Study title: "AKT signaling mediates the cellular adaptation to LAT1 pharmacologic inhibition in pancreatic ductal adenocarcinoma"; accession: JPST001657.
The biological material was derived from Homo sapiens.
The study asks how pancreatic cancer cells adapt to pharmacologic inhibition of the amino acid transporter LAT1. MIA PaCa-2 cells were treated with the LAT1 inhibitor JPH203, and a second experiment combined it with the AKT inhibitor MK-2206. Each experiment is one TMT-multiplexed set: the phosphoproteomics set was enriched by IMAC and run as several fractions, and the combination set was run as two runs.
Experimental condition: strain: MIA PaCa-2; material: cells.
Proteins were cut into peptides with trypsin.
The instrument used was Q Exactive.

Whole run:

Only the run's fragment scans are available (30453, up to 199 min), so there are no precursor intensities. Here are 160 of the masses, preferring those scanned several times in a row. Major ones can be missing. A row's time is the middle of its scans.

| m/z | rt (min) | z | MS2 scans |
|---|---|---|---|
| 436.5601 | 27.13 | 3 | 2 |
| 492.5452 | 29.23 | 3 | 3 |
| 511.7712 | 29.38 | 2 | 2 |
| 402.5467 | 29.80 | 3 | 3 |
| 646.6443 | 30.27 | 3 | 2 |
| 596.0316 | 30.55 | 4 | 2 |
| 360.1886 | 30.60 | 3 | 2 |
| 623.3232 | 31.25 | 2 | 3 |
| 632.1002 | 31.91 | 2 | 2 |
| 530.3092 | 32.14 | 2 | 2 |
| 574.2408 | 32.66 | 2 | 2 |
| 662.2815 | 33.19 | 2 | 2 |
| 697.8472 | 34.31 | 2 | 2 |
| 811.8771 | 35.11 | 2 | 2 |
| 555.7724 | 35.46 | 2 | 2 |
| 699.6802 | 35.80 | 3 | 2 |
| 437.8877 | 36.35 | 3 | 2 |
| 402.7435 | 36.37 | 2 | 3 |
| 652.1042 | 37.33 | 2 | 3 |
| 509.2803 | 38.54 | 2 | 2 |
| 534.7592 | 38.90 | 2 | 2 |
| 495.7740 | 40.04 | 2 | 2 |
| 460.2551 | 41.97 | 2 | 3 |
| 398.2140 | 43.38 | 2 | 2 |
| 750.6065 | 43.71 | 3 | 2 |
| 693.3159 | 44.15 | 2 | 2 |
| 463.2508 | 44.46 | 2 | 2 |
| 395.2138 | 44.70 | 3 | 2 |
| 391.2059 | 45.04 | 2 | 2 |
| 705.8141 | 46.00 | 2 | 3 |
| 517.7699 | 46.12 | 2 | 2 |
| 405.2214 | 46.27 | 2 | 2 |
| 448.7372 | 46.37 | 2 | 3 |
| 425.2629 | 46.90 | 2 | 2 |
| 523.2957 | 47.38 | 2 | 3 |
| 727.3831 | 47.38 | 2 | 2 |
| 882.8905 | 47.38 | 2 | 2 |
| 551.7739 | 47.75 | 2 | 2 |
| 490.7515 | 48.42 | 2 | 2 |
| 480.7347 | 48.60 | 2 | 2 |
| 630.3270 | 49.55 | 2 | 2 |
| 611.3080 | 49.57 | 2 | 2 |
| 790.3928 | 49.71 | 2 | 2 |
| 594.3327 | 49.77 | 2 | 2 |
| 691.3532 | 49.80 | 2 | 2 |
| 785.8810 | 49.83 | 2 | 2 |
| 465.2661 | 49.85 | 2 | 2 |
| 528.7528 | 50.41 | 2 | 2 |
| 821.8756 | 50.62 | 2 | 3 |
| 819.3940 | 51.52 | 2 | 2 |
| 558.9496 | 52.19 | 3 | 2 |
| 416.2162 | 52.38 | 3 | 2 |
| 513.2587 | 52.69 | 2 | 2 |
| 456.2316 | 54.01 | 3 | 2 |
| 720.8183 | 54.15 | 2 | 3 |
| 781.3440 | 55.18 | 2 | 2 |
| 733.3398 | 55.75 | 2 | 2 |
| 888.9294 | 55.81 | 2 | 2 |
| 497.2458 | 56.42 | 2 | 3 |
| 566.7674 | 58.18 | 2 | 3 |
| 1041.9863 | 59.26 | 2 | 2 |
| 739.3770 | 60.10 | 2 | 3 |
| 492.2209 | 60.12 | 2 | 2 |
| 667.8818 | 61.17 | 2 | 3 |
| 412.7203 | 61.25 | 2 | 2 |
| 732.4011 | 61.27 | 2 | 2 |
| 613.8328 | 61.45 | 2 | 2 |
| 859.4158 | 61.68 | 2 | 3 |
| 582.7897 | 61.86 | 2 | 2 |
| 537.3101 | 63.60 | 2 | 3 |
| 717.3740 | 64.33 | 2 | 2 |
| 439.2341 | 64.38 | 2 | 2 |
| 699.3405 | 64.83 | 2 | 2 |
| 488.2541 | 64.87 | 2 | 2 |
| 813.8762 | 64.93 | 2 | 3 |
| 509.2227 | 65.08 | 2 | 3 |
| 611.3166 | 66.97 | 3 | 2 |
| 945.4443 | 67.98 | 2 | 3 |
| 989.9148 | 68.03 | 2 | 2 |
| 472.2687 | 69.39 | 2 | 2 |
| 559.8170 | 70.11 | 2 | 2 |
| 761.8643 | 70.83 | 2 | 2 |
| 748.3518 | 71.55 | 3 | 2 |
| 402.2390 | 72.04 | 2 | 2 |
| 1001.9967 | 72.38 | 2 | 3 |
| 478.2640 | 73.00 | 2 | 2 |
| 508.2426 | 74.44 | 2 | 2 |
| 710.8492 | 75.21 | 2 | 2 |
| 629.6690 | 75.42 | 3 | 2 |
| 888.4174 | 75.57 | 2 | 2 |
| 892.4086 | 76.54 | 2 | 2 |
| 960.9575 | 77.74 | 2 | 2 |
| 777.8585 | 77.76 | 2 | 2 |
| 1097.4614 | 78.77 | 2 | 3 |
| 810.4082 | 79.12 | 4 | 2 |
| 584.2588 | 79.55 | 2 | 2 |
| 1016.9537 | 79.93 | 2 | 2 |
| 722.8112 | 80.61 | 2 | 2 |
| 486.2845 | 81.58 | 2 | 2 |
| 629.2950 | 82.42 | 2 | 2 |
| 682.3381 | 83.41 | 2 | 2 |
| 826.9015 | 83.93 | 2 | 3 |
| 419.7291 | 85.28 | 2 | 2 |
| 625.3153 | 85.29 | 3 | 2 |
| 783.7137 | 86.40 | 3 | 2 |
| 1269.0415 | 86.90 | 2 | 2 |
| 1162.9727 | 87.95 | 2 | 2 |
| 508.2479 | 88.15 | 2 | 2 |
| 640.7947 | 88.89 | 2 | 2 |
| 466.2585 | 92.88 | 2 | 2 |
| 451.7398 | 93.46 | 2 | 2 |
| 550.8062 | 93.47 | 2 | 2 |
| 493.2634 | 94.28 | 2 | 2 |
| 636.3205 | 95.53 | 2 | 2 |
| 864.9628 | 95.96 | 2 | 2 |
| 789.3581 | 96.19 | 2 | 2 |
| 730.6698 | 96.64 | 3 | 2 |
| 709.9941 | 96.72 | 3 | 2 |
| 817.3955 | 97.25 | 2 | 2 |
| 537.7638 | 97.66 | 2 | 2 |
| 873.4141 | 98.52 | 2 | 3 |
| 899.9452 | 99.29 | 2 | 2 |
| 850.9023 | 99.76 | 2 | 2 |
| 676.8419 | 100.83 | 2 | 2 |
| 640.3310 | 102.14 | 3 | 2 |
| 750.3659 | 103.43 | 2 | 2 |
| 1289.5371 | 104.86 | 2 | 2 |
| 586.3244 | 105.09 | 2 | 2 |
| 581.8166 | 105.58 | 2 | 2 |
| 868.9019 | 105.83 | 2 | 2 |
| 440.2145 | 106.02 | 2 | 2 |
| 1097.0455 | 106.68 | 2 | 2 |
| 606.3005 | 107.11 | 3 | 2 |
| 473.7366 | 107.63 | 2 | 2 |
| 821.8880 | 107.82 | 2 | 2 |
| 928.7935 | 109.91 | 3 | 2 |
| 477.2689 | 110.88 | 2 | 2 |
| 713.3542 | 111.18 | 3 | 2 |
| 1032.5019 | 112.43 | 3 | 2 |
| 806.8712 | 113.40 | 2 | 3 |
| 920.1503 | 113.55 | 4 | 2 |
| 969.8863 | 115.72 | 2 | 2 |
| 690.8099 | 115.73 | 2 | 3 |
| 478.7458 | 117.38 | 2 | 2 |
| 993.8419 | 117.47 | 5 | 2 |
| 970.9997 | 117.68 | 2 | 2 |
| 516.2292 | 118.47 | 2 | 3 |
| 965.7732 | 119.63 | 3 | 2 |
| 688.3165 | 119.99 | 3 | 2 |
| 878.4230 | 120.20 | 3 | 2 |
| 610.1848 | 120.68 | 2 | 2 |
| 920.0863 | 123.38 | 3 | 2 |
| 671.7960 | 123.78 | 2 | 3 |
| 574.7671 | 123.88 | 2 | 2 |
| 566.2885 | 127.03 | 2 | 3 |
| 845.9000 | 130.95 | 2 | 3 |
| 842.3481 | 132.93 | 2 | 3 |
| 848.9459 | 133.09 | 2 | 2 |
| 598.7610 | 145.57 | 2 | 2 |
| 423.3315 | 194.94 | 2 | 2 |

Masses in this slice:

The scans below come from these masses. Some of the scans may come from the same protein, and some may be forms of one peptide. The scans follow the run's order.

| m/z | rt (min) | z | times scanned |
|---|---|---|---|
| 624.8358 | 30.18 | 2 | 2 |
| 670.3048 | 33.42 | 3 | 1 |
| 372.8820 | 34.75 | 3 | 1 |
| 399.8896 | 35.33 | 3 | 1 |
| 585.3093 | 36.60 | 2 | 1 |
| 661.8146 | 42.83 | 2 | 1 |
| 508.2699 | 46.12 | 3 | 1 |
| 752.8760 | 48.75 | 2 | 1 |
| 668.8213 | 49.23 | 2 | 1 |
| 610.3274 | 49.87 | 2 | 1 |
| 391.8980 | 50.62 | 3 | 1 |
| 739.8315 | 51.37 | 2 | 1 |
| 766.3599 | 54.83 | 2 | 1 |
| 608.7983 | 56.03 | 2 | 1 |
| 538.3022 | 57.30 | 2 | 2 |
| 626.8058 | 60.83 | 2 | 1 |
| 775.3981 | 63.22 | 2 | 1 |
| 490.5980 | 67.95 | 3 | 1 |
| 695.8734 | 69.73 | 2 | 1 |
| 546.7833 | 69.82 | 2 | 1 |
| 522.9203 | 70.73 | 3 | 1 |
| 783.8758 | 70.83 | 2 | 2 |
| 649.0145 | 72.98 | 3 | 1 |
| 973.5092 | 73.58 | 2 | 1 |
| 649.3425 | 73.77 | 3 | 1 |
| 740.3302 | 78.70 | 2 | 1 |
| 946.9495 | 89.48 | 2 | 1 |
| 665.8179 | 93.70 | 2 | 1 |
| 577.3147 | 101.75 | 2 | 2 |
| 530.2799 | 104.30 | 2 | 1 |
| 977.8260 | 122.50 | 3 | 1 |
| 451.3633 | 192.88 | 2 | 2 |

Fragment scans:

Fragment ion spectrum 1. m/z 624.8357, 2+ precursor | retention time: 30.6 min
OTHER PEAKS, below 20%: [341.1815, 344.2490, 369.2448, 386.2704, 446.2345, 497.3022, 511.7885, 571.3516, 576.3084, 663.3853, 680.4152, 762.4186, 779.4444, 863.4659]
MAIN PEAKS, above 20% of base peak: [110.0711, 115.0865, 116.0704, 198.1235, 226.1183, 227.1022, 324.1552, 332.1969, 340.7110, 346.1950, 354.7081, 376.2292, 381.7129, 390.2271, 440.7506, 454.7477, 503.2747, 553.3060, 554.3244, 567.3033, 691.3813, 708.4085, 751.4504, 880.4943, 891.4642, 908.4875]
Annotation:
110.0711: imm H
116.0704: y1
226.1183: y2-H2O
227.1022: y2-NH3
324.1552: y3-NH3
341.1815: y3
346.1950: b4-NH3++
354.7081: b4++
381.7129: b5-NH3++
386.2704: b1
390.2271: b5++
446.2345: b6-NH3++
454.7477: b6++
497.3022: b2-NH3
503.2747: b7++
554.3244: b3-NH3
567.3033: b8++
571.3516: b3
680.4152: a4
691.3813: b4-NH3
708.4085: b4
751.4504: a5
762.4186: b5-NH3
779.4444: b5
880.4943: a6
891.4642: b6-NH3
908.4875: b6
Possible identities:
* [TMT6plex]-RQGHAEPQP (prob. 0.99)

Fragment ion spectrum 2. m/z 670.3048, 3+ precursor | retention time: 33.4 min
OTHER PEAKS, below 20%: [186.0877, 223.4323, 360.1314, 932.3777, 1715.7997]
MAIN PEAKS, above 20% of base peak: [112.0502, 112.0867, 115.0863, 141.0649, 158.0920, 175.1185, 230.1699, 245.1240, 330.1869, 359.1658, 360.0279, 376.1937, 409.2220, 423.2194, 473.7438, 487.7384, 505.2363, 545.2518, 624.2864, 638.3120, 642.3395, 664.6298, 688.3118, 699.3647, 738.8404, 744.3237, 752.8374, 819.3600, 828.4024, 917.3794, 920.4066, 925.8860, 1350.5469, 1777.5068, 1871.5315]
Annotation:
112.0867: imm R-NH3
158.0920: y1-NH3
175.1185: y1
186.0877: int. GQ
230.1699: tag ion
245.1240: y2-NH3
330.1869: b4++
359.1658: y4-NH3
376.1937: y4
423.2194: b6++
487.7384: b7++
505.2363: y5
545.2518: b8++
624.2864: b10++
642.3395: b4-NH3
664.6298: precursor-NH3+++
688.3118: b11++
699.3647: b5-NH3
744.3237: y7-H2O
752.8374: b12++
819.3600: y8
828.4024: b6-NH3
920.4066: y9
1350.5469: y13
Possible identities:
* [TMT6plex]-EGSRGEEDTGQEEGGSR (prob. 0.99)

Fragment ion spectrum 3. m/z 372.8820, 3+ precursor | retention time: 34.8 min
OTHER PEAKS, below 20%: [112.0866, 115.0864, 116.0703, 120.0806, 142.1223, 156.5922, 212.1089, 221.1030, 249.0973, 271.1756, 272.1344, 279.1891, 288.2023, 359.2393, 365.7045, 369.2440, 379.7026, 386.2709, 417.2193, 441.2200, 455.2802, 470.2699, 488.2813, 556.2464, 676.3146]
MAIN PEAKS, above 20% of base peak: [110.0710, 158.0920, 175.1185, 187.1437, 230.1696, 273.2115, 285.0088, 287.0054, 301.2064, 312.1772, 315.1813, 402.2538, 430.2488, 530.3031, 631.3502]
Annotation:
112.0866: imm R-NH3
158.0920: y1-NH3
175.1185: y1
230.1696: tag ion
271.1756: y2-NH3
288.2023: y2
315.1813: b3++
359.2393: y3
379.7026: b4++
386.2709: b1
470.2699: y4-H2O
488.2813: y4
Possible identities:
* [TMT6plex]-RQDEALR (prob. 0.99)

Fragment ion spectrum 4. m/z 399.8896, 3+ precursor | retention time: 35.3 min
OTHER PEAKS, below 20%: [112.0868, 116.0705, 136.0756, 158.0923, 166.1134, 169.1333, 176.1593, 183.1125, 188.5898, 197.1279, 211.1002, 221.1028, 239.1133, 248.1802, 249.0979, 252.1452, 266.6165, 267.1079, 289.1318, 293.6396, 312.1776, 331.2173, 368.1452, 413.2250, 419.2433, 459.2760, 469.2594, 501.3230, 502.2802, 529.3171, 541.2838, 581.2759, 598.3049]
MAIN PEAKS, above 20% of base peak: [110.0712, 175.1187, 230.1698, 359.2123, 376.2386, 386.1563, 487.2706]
Annotation:
110.0712: imm H
112.0868: imm R-NH3
158.0923: y1-NH3
175.1187: y1
221.1028: int. TH-H2O
230.1698: tag ion
239.1133: int. TH
312.1776: y2
331.2173: a1
359.2123: b1
413.2250: y3
459.2760: a2
469.2594: b2-H2O
487.2706: b2
541.2838: y4
581.2759: y5-NH3
598.3049: y5
Possible identities:
* [TMT6plex]-EQIGQTHR (prob. 0.99)

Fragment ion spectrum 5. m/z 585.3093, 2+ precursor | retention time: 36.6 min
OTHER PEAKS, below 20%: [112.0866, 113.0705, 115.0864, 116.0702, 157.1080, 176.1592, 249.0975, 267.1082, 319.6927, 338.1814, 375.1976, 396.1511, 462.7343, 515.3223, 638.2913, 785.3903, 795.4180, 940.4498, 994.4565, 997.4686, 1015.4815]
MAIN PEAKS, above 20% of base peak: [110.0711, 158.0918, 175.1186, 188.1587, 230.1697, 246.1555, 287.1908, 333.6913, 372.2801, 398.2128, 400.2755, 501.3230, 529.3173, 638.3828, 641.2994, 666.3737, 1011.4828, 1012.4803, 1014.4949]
Annotation:
110.0711: imm H
112.0866: imm R-NH3
157.1080: y1-H2O
158.0918: y1-NH3
175.1186: y1
230.1697: tag ion
246.1555: y2
249.0975: int. EH-H2O
267.1082: int. EH
287.1908: b1
333.6913: b4++
372.2801: a2
375.1976: y3
396.1511: int. EHE
398.2128: b5++
400.2755: b2
462.7343: b6++
501.3230: a3
529.3173: b3
638.3828: a4
641.2994: y5
666.3737: b4
795.4180: b5
Possible identities:
* [TMT6plex]-GLEHEEAR (prob. 0.99)

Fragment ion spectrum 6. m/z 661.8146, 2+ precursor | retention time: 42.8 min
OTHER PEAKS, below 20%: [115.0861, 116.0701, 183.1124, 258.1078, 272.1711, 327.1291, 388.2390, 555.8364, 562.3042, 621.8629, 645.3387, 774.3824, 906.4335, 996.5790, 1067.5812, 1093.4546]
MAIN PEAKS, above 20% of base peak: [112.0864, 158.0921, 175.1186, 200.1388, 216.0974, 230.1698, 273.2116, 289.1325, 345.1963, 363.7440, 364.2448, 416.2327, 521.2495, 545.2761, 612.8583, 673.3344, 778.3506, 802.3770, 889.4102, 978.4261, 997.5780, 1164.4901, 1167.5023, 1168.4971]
Annotation:
112.0864: imm R-NH3
158.0921: y1-NH3
175.1186: y1
216.0974: int. SQ
230.1698: tag ion
258.1078: int. EQ
289.1325: y2-NH3
345.1963: b1
388.2390: a2
416.2327: b2
521.2495: y4
545.2761: b3
645.3387: a4
673.3344: b4
774.3824: a5
778.3506: y6
802.3770: b5
889.4102: b6
978.4261: y8
Possible identities:
* [TMT6plex]-DAEQESQMR (prob. 0.99)

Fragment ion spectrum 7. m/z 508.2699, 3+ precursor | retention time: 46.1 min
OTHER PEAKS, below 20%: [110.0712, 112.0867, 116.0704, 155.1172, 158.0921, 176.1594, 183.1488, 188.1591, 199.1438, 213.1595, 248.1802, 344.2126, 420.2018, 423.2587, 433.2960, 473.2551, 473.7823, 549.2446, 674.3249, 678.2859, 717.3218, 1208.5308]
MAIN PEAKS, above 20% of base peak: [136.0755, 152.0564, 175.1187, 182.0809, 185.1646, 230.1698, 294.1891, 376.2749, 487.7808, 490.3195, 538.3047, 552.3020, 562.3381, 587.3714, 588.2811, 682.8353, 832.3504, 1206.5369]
Annotation:
112.0867: imm R-NH3
158.0921: y1-NH3
175.1187: y1
230.1698: tag ion
420.2018: y3
423.2587: b3++
487.7808: b4++
549.2446: y4
552.3020: b5++
678.2859: y5
Possible identities:
* [TMT6plex]-EK[TMT6plex]EEEMNR (prob. 0.99)

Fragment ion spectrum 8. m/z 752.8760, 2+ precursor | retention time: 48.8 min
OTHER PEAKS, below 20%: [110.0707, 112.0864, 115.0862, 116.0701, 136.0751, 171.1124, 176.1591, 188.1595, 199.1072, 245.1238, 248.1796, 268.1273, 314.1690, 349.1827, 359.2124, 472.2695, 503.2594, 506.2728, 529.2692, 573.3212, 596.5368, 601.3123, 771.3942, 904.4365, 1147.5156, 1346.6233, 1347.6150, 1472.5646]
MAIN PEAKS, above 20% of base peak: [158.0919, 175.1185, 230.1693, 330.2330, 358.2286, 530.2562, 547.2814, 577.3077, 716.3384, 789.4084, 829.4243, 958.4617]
Annotation:
112.0864: imm R-NH3
158.0919: y1-NH3
171.1124: int. PT-CO
175.1185: y1
199.1072: int. PT
230.1693: tag ion
245.1238: y2-NH3
330.2330: a1
349.1827: y3
358.2286: b1
472.2695: b2
529.2692: y5-H2O
530.2562: y5-NH3
547.2814: y5
573.3212: a3
601.3123: b3
716.3384: b4
771.3942: y7-H2O
789.4084: y7
829.4243: b5
904.4365: y8
958.4617: b6
1147.5156: y10
Possible identities:
* [TMT6plex]-QNEDIEPTSSR (prob. 0.99)

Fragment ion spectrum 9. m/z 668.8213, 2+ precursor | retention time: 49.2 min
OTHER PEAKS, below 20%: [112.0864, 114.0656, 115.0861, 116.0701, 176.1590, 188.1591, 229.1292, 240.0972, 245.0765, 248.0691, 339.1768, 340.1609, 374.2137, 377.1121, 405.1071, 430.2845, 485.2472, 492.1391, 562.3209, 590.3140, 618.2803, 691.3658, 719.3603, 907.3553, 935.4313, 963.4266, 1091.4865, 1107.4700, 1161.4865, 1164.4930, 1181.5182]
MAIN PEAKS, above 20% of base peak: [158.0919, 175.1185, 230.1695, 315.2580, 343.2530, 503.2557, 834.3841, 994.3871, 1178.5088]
Annotation:
112.0864: imm R-NH3
158.0919: y1-NH3
175.1185: y1
229.1292: y2-NH3
230.1695: tag ion
245.0765: int. ED
248.0691: int. SC[Carbamidomethyl]
315.2580: a1
343.2530: b1
374.2137: y3
377.1121: int. SC[Carbamidomethyl]E
405.1071: int. C[Carbamidomethyl]ED
430.2845: b2
485.2472: y4-H2O
492.1391: int. SC[Carbamidomethyl]ED
503.2557: y4
562.3209: a3
590.3140: b3
618.2803: y5
691.3658: a4
719.3603: b4
834.3841: b5
907.3553: y7
935.4313: a6
963.4266: b6
994.3871: y8
1091.4865: b7
Possible identities:
* [TMT6plex]-ISC[Carbamidomethyl]EDEQAR (prob. 0.99)

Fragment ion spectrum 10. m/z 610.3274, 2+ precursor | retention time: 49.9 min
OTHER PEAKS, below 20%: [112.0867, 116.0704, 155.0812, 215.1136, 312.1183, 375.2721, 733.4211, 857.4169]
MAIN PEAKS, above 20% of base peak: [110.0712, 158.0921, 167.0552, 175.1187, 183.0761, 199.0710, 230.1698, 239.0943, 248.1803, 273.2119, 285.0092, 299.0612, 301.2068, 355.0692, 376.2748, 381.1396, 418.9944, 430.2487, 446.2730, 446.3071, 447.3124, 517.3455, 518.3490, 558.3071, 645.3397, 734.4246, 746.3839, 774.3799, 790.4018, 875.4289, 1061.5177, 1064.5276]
Annotation:
112.0867: imm R-NH3
158.0921: y1-NH3
175.1187: y1
215.1136: y2-NH3
230.1698: tag ion
273.2119: a1
301.2068: b1
430.2487: b2
446.2730: y4
558.3071: b4
645.3397: b5
746.3839: a6
774.3799: b6
790.4018: y8
857.4169: b7-H2O
875.4289: b7
Possible identities:
* [TMT6plex]-AEAGSETLGR (prob. 0.99)

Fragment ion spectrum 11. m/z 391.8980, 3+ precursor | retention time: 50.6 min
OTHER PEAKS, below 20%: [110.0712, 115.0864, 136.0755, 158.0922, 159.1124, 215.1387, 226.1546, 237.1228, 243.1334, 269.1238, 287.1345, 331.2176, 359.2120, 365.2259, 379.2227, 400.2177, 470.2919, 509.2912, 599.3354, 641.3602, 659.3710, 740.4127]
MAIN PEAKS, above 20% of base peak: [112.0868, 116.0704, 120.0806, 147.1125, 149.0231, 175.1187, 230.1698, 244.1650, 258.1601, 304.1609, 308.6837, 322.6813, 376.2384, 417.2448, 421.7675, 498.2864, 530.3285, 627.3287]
Annotation:
112.0868: imm R-NH3
158.0922: y1-NH3
175.1187: y1
215.1387: int. EL-CO
230.1698: tag ion
243.1334: int. EL
258.1601: b2++
287.1345: y2-NH3
304.1609: y2
322.6813: b3++
331.2176: a1
359.2120: b1
379.2227: b4++
400.2177: y3-NH3
417.2448: y3
498.2864: b2-NH3
530.3285: y4
627.3287: b3-NH3
641.3602: y5-H2O
659.3710: y5
740.4127: b4-NH3
Possible identities:
* [TMT6plex]-ERELIER (prob. 0.95)

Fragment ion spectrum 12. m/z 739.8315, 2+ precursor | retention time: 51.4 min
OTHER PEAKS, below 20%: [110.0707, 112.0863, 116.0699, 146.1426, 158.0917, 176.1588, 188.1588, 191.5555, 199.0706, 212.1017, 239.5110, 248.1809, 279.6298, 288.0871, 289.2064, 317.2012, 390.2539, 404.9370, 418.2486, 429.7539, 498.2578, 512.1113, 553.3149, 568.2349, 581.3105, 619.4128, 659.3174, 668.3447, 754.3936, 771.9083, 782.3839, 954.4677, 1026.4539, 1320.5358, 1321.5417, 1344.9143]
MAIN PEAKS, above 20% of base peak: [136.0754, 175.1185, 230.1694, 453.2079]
Annotation:
112.0863: imm R-NH3
136.0754: imm Y
158.0917: y1-NH3
175.1185: y1
230.1694: tag ion
289.2064: a1
317.2012: b1
390.2539: a2
418.2486: b2
453.2079: y3
553.3149: a3
568.2349: y4
581.3105: b3
668.3447: b4
754.3936: a5
782.3839: b5
1026.4539: b7
Possible identities:
* [TMT6plex]-STYSNEDYDR (prob. 0.99)

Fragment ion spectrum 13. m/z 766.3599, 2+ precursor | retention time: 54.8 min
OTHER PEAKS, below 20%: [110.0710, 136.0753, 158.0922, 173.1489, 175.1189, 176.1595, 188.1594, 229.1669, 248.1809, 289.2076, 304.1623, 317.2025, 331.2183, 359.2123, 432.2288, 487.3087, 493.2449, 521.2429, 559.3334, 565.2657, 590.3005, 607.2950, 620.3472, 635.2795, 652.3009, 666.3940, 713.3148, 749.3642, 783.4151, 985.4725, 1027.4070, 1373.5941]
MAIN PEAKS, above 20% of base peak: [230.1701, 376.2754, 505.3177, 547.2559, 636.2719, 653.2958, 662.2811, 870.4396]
Annotation:
136.0753: imm Y
230.1701: tag ion
289.2076: a1
317.2025: b1
376.2754: y1
432.2288: b2
487.3087: y2-H2O
505.3177: y2
547.2559: b3
620.3472: y3
662.2811: b4
783.4151: y4
870.4396: y5
985.4725: y6
1027.4070: b7
Possible identities:
* [TMT6plex]-SDDN[Deamidated]SYDEK[TMT6plex] (prob. 0.99)

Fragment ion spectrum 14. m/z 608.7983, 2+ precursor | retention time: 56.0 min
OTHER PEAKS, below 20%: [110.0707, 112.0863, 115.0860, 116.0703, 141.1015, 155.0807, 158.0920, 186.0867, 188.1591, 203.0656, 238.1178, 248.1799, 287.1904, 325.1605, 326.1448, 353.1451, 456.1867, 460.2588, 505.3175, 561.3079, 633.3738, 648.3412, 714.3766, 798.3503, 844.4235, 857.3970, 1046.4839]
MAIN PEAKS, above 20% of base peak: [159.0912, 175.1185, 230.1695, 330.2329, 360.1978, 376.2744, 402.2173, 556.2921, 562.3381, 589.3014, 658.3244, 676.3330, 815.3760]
Annotation:
112.0863: imm R-NH3
155.0807: int. PG
158.0920: y1-NH3
159.0912: imm W
175.1185: y1
186.0867: int. GQ
230.1695: tag ion
238.1178: y4++
287.1904: b1
360.1978: y3
402.2173: b2
456.1867: int. DPGW
556.2921: b4
798.3503: y7-NH3
815.3760: y7
857.3970: b6
Possible identities:
* [TMT6plex]-GDPGWN[Deamidated]GQR (prob. 0.99)

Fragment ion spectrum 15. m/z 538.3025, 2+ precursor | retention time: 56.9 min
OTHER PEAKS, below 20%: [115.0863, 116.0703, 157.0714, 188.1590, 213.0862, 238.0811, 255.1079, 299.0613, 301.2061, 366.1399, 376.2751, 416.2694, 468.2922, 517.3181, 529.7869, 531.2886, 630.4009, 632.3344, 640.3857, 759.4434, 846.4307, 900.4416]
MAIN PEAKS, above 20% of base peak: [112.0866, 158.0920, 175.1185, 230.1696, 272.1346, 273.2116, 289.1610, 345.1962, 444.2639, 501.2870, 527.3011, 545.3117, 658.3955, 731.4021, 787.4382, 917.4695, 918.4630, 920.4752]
Annotation:
112.0866: imm R-NH3
158.0920: y1-NH3
175.1185: y1
230.1696: tag ion
272.1346: y2-NH3
289.1610: y2
345.1962: b1
416.2694: a2
444.2639: b2
517.3181: a3
527.3011: b3-H2O
529.7869: precursor-NH3++
531.2886: y4
545.3117: b3
630.4009: a4
632.3344: y5
640.3857: b4-H2O
658.3955: b4
731.4021: y6
759.4434: a5
787.4382: b5
Possible identities:
* [TMT6plex]-DVTLENR (prob. 0.99)

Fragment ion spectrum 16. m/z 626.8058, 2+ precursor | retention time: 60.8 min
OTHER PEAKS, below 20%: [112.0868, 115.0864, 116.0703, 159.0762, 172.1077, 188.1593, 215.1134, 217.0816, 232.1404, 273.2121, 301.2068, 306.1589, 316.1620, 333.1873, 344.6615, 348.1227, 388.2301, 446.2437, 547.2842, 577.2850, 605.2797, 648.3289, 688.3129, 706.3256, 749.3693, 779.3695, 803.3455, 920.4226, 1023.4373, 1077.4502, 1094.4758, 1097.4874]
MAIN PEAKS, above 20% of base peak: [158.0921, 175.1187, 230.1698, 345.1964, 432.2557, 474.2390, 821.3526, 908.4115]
Annotation:
112.0868: imm R-NH3
158.0921: y1-NH3
159.0762: int. TG
175.1187: y1
215.1134: y2-NH3
217.0816: int. TD
230.1698: tag ion
232.1404: y2
316.1620: y3-NH3
333.1873: y3
345.1964: b1
348.1227: int. MTD
432.2557: y4
446.2437: a2
474.2390: b2
547.2842: y5
577.2850: a3
605.2797: b3
648.3289: y6
688.3129: b4-H2O
706.3256: b4
779.3695: y7
803.3455: b5-H2O
821.3526: b5
908.4115: y8
920.4226: b6
Possible identities:
* [TMT6plex]-DEMTDVTGR (prob. 0.99)

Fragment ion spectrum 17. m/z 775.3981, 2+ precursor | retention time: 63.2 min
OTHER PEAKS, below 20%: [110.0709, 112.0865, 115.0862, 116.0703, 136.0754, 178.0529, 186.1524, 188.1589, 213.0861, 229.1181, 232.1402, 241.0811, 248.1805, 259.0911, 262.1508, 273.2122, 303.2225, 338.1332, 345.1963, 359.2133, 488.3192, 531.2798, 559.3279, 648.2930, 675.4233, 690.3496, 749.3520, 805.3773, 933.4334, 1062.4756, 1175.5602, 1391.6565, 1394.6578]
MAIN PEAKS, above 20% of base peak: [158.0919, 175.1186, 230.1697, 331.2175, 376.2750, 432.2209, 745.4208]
Annotation:
112.0865: imm R-NH3
158.0919: y1-NH3
175.1186: y1
230.1697: tag ion
303.2225: a1
331.2175: b1
488.3192: y4
690.3496: b4
745.4208: y6
805.3773: b5
933.4334: b6
1062.4756: b7
1175.5602: b8
Possible identities:
* [TMT6plex]-TTEEN[Deamidated]QELVTR (prob. 0.99)

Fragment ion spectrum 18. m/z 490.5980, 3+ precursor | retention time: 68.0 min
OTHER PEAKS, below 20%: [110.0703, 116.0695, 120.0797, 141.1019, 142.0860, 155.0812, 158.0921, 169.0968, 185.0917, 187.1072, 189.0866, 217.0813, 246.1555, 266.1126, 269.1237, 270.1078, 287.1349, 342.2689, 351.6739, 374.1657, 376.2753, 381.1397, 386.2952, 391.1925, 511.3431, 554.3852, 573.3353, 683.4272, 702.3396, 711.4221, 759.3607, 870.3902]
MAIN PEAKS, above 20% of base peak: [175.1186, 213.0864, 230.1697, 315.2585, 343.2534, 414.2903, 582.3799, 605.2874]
Annotation:
141.1019: int. AP-CO
155.0812: int. GP
158.0921: y1-NH3
169.0968: int. AP
175.1186: y1
185.0917: int. PD-CO
187.1072: int. VS
189.0866: int. SE-CO
213.0864: int. PD
217.0813: int. SE
230.1697: tag ion
270.1078: int. GPD
287.1349: y2-NH3
315.2585: a1
343.2534: b1
351.6739: y6++
374.1657: y3-NH3
386.2952: a2
391.1925: y3
414.2903: b2
511.3431: b3
554.3852: a4
582.3799: b4
605.2874: y5
683.4272: a5
702.3396: y6
711.4221: b5
759.3607: y7
870.3902: y8-H2O
Possible identities:
* [TMT6plex]-IAPAEGPDVSER (prob. 0.99)

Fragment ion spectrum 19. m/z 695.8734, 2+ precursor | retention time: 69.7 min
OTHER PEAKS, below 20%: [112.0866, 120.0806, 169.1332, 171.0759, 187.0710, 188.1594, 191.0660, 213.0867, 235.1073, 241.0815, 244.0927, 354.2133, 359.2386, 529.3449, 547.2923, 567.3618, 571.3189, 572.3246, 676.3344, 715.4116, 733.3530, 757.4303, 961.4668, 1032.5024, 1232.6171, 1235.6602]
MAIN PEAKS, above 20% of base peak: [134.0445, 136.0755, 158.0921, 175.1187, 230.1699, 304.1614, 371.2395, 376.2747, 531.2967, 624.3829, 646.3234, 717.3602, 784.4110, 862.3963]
Annotation:
112.0866: imm R-NH3
158.0921: y1-NH3
175.1187: y1
230.1699: tag ion
359.2386: y3
529.3449: y5
547.2923: b3
676.3344: b4
715.4116: y7
733.3530: b5
862.3963: b6
961.4668: b7
1032.5024: b8
Possible identities:
* [TMT6plex]-STEEGEVAALR (prob. 0.99)

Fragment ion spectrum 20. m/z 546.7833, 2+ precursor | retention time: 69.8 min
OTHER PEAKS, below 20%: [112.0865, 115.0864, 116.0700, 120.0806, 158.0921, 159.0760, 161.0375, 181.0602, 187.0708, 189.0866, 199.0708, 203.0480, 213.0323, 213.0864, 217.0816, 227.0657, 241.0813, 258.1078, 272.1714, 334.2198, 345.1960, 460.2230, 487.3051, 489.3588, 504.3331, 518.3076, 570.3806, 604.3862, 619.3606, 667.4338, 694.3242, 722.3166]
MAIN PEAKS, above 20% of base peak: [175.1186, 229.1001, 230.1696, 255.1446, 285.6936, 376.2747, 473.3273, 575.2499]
Annotation:
112.0865: imm R-NH3
120.0806: imm F
158.0921: y1-NH3
175.1186: y1
230.1696: tag ion
255.1446: y2-NH3
272.1714: y2
345.1960: b1
460.2230: b2
518.3076: y4
575.2499: b3
694.3242: a4
722.3166: b4
Possible identities:
* [TMT6plex]-DDDFVPR (prob. 0.90)

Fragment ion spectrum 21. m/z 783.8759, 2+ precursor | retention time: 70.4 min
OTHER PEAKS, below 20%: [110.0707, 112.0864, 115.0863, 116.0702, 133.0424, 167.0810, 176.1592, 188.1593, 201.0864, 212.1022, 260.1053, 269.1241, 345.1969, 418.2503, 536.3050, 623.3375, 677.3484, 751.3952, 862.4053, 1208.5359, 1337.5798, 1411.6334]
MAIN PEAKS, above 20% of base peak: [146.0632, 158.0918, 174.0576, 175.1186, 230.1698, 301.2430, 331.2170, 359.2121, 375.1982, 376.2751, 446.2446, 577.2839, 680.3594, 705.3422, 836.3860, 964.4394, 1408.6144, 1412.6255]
Annotation:
112.0864: imm R-NH3
158.0918: y1-NH3
175.1186: y1
201.0864: int. EA
230.1698: tag ion
260.1053: int. MQ
331.2170: a1
359.2121: b1
375.1982: y3
418.2503: a2
446.2446: b2
577.2839: b3
677.3484: a4
705.3422: b4
836.3860: b5
862.4053: y7
964.4394: b6
1208.5359: y10
Possible identities:
* [TMT6plex]-ESMQMQVEAER (prob. 0.99)

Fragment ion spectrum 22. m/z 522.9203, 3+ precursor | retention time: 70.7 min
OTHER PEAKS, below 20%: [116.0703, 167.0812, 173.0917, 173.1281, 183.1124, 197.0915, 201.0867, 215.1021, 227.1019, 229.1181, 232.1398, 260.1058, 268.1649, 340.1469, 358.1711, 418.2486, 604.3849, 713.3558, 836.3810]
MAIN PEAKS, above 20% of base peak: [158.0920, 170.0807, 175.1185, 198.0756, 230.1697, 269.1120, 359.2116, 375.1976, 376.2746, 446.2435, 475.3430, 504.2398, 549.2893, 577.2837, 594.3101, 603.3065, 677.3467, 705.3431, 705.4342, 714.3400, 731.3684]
The same neutral mass as scan 21, in a different charge state and at about the same time. The peaks in common include that scan's b1, b2, b3, b4, b5, y1 and y3.
Annotation:
158.0920: y1-NH3
173.0917: int. EA-CO
175.1185: y1
201.0867: int. EA
229.1181: int. VE
230.1697: tag ion
260.1058: int. MQ
358.1711: y3-NH3
359.2116: b1
375.1976: y3
418.2486: a2
446.2435: b2
504.2398: y4
549.2893: a3
577.2837: b3
603.3065: y5
677.3467: a4
705.3431: b4
713.3558: y6-H2O
714.3400: y6-NH3
731.3684: y6
836.3810: b5
Possible identities:
* [TMT6plex]-ESMQMQVEAER (prob. 0.99)

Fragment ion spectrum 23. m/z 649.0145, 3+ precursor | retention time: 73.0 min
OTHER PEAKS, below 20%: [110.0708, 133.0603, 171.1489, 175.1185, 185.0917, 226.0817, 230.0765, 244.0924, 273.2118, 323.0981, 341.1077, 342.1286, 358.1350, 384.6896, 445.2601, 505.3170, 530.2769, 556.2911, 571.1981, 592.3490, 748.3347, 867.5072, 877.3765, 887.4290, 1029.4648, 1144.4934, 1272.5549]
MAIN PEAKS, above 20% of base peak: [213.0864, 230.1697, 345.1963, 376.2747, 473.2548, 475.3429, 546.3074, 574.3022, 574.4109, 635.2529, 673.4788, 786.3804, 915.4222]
Annotation:
185.0917: int. PD-CO
213.0864: int. PD
226.0817: int. EN-H2O
230.0765: int. ND
230.1697: tag ion
244.0924: int. EN
342.1286: int. PDE
345.1963: b1
358.1350: int. NDQ
376.2747: y1
445.2601: a2
473.2548: b2
475.3429: y2
546.3074: a3
556.2911: b3-H2O
571.1981: int. PDEND
574.3022: b3
574.4109: y3
673.4788: y4
786.3804: b5
887.4290: a6
915.4222: b6
1029.4648: b7
1144.4934: b8
1272.5549: b9
Possible identities:
* [TMT6plex]-DQTPDENDQVVVK[TMT6plex] (prob. 0.99)

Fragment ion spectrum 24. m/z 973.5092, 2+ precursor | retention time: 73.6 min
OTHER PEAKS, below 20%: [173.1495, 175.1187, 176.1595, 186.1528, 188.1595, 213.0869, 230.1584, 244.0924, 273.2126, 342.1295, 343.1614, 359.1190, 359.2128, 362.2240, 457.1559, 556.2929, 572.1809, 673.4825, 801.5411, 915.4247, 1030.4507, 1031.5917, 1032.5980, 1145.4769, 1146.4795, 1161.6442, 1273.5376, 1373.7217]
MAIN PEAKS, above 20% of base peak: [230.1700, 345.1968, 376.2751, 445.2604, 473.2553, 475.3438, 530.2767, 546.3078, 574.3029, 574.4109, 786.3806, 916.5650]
Relative to scan 23, the neutral mass is about 0.98 Da heavier. Recurring here: that scan's b2, b3, b5, b6, y1, y2, y3 and y4. Moved by the same mass: scan 23's b7 to 1030.4507, b8 to 1145.4769, b9 to 1273.5376.
Annotation:
213.0869: int. PD
230.1700: tag ion
244.0924: int. DQ
342.1295: int. PDE
343.1614: int. DQV
345.1968: b1
359.1190: int. N[Deamidated]DQ
376.2751: y1
445.2604: a2
457.1559: int. PDEN[Deamidated]
473.2553: b2
475.3438: y2
546.3078: a3
556.2929: b3-H2O
572.1809: int. PDEN[Deamidated]D
574.3029: b3
574.4109: y3
673.4825: y4
786.3806: b5
801.5411: y5
915.4247: b6
916.5650: y6
1030.4507: b7
1031.5917: y7
1032.5980: y7 13C
1145.4769: b8
1146.4795: b8 13C
1273.5376: b9
Possible identities:
* [TMT6plex]-DQTPDEN[Deamidated]DQVVVK[TMT6plex] (prob. 0.99)

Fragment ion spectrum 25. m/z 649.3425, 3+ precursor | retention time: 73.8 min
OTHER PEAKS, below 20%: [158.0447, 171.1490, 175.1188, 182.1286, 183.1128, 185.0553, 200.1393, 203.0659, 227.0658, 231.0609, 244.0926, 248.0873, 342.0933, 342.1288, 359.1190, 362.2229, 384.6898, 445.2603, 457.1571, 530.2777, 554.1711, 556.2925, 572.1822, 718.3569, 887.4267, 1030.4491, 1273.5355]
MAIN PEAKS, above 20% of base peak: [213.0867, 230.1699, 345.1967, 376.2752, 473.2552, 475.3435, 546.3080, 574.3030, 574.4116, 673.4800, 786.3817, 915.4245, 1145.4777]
Same neutral mass as scan 24, at another charge and at about the same time. Shared peaks include that scan's b6, b7, b8, b9, y1, y2, y3 and y4.
Annotation:
203.0659: int. N[Deamidated]D-CO
213.0867: int. PD
230.1699: tag ion
231.0609: int. N[Deamidated]D
244.0926: int. DQ
342.1288: int. PDE
345.1967: b1
359.1190: int. N[Deamidated]DQ
376.2752: y1
445.2603: a2
457.1571: int. PDEN[Deamidated]
473.2552: b2
475.3435: y2
546.3080: a3
556.2925: b3-H2O
572.1822: int. PDEN[Deamidated]D
574.3030: b3
574.4116: y3
673.4800: y4
786.3817: b5
887.4267: a6
915.4245: b6
1030.4491: b7
1145.4777: b8
1273.5355: b9
Possible identities:
* [TMT6plex]-DQTPDEN[Deamidated]DQVVVK[TMT6plex] (prob. 0.99)

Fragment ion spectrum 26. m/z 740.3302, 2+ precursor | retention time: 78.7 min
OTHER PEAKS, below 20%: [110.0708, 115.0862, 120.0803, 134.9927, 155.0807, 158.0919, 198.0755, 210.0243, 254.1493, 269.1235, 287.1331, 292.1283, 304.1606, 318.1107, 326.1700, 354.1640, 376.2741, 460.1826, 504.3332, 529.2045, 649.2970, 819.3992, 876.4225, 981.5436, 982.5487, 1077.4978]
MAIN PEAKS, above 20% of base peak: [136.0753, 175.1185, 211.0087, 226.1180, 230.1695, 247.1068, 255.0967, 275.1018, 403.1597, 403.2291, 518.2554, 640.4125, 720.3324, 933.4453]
Annotation: no assignments
Possible identities: no reliable match

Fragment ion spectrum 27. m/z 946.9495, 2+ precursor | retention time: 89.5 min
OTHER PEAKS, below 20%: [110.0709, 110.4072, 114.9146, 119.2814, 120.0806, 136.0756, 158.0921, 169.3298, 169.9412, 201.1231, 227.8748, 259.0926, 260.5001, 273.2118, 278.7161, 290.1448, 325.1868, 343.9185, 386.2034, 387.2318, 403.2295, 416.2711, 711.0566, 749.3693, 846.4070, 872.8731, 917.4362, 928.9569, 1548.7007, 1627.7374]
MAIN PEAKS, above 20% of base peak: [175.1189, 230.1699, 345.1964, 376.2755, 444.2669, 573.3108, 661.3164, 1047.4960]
Annotation:
158.0921: y1-NH3
175.1189: y1
201.1231: int. SL
230.1699: tag ion
259.0926: int. EE
290.1448: y2
345.1964: b1
386.2034: y3-NH3
403.2295: y3
416.2711: a2
444.2669: b2
573.3108: b3
661.3164: y5
846.4070: b6
917.4362: b7
1047.4960: y9
1548.7007: y14
Possible identities:
* [TMT6plex]-DVQ[Deamidated]GTDASLDEELDR (prob. 0.99)

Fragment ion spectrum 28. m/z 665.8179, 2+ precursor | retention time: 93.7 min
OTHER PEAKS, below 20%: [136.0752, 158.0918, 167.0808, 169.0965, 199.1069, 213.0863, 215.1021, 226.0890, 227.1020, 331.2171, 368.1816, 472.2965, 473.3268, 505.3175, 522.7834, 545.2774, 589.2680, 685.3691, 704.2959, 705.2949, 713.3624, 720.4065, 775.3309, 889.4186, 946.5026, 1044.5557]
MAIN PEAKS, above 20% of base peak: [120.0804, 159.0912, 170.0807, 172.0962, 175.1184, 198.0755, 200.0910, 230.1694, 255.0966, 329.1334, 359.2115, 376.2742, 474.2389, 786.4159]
Annotation: no assignments
Possible identities: not identified

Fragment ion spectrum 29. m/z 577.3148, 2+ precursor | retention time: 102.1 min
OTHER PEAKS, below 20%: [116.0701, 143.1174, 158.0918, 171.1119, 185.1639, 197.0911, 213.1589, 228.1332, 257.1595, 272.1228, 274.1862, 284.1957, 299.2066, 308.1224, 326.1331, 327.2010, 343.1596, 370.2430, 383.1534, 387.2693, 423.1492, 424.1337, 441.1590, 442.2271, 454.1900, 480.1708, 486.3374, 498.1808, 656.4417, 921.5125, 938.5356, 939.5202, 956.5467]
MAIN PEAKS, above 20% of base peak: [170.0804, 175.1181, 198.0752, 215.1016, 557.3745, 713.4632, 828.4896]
Annotation: no assignments
Possible identities: no confident match

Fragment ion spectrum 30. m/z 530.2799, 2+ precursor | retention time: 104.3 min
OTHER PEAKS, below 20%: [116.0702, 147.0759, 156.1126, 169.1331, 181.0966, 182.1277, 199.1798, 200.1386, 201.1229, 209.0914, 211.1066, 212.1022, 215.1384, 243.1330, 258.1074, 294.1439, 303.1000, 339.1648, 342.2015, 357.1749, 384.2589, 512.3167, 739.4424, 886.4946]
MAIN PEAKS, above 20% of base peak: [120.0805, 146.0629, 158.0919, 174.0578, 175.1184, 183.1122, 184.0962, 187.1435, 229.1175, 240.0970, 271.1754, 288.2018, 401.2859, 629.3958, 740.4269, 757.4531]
Annotation:
146.0629: a1
158.0919: y1-NH3
174.0578: b1
175.1184: y1
201.1229: int. VE-CO
211.1066: int. VE-H2O
215.1384: int. EI-CO
229.1175: int. VE
240.0970: int. EQ-H2O
243.1330: int. EI
258.1074: int. EQ
271.1754: y2-NH3
288.2018: y2
303.1000: b2
339.1648: int. EQV-H2O
342.2015: int. VEI
357.1749: int. EQV
384.2589: y3-NH3
401.2859: y3
512.3167: y4-H2O
629.3958: y5
739.4424: y6-H2O
740.4269: y6-NH3
757.4531: y6
886.4946: y7
Possible identities:
* [Acetyl]-MEQVEILR (prob. 0.99)

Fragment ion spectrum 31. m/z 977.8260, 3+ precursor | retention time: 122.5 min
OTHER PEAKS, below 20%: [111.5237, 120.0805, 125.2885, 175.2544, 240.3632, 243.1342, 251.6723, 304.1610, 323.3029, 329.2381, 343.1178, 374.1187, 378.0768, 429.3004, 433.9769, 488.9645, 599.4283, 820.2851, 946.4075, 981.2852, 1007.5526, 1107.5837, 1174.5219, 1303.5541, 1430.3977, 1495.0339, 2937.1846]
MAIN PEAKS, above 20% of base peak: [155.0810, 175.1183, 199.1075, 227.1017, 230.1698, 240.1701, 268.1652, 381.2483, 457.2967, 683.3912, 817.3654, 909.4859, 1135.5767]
Annotation:
155.0810: int. PG
175.1183: y1
199.1075: int. PE-CO
227.1017: int. PE
230.1698: tag ion
243.1342: int. LE
268.1652: int. PGL
304.1610: y2
329.2381: b1
381.2483: int. PGLL
429.3004: a2
457.2967: b2
683.3912: b4
817.3654: y7
909.4859: b6
946.4075: y8
1107.5837: a8
1135.5767: b8
1174.5219: y10
1303.5541: y11
Possible identities:
* [TMT6plex]-VQPEPEPEPGLLLEVEEPGTEEER (prob. 0.90)

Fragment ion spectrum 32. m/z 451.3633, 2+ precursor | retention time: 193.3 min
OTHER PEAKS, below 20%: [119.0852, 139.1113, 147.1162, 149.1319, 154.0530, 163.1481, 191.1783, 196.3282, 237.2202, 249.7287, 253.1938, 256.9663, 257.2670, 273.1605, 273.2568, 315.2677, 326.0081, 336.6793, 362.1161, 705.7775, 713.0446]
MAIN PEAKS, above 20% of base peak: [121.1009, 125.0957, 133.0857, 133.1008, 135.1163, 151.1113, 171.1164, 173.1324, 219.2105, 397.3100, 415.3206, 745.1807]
Annotation: no assignments
Possible identities: no peptide assigned

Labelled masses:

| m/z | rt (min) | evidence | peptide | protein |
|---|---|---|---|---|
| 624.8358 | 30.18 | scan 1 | [TMT6plex]-RQGHAEPQP | ACOT7 (or a close relative) |
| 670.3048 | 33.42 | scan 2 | [TMT6plex]-EGSRGEEDTGQEEGGSR | HUWE1 |
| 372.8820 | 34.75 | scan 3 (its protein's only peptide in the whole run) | [TMT6plex]-RQDEALR | AMOTL2 (rests on one peptide) |
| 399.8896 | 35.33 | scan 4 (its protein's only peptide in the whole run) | [TMT6plex]-EQIGQTHR | MED25 (rests on one peptide) |
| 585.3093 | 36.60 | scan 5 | [TMT6plex]-GLEHEEAR | ZKSCAN8 |
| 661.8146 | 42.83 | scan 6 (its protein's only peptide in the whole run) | [TMT6plex]-DAEQESQMR | GET1 (rests on one peptide) |
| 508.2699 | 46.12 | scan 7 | [TMT6plex]-EK[TMT6plex]EEEMNR | WDR70 |
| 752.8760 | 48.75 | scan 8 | [TMT6plex]-QNEDIEPTSSR | WDR70 |
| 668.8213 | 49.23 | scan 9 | [TMT6plex]-ISC[Carbamidomethyl]EDEQAR | PTPN12 |
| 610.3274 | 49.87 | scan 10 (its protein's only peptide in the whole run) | [TMT6plex]-AEAGSETLGR | TASOR2 (rests on one peptide) |
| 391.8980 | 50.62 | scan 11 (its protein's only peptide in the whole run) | [TMT6plex]-ERELIER | MCU (rests on one peptide) |
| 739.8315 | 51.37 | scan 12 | [TMT6plex]-STYSNEDYDR | PPP1R9B |
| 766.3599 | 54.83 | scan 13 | [TMT6plex]-SDDN[Deamidated]SYDEK[TMT6plex] | SARS1 |
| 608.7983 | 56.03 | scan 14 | [TMT6plex]-GDPGWN[Deamidated]GQR | CHERP |
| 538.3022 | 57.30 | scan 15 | [TMT6plex]-DVTLENR | SARS1 |
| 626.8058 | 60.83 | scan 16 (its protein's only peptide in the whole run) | [TMT6plex]-DEMTDVTGR | AGO2 (rests on one peptide) |
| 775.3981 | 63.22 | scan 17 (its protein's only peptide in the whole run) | [TMT6plex]-TTEEN[Deamidated]QELVTR | ATG16L1 (rests on one peptide) |
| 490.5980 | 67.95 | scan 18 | [TMT6plex]-IAPAEGPDVSER | IGF2BP2 |
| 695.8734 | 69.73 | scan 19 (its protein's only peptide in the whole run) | [TMT6plex]-STEEGEVAALR | ZNF286A (or a close relative) (rests on one peptide) |
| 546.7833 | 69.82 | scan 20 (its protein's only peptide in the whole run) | [TMT6plex]-DDDFVPR | CUL7 (rests on one peptide) |
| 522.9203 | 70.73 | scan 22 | [TMT6plex]-ESMQMQVEAER | STOML2 |
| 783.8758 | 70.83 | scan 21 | [TMT6plex]-ESMQMQVEAER | STOML2 |
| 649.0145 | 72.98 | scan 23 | [TMT6plex]-DQTPDENDQVVVK[TMT6plex] | IGF2BP3 |
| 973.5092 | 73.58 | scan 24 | [TMT6plex]-DQTPDEN[Deamidated]DQVVVK[TMT6plex] | IGF2BP3 |
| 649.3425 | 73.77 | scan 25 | [TMT6plex]-DQTPDEN[Deamidated]DQVVVK[TMT6plex] | IGF2BP3 |
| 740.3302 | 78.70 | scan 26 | not assigned | - |
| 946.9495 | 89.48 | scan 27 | [TMT6plex]-DVQ[Deamidated]GTDASLDEELDR | STOML2 |
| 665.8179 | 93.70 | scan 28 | not assigned | - |
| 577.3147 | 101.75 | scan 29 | not assigned | - |
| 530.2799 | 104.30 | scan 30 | [Acetyl]-MEQVEILR | PTPN12 |
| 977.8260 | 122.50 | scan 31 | [TMT6plex]-VQPEPEPEPGLLLEVEEPGTEEER | PELP1 |
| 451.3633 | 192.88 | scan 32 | not assigned | - |

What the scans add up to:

- Scans 7 and 8: 2 peptides of WD repeat-containing protein 70 (WDR70, Q9NW82). These scans cover residues 62-69 and 76-86 of its 654 residues.
- Scans 9 and 30: 2 peptides of Tyrosine-protein phosphatase non-receptor type 12 (PTPN12, Q05209). These scans cover residues 1-8 and 162-170 of its 780 residues.
- Scans 13 and 15: 2 peptides of Serine--tRNA ligase, cytoplasmic (SARS1, P49591). These scans cover residues 258-266 and 499-505 of its 514 residues.
- Scans 21, 22 and 27: 2 peptides of Stomatin-like protein 2, mitochondrial (STOML2, Q9UJZ1). These scans cover residues 188-198 and 338-352 of its 356 residues.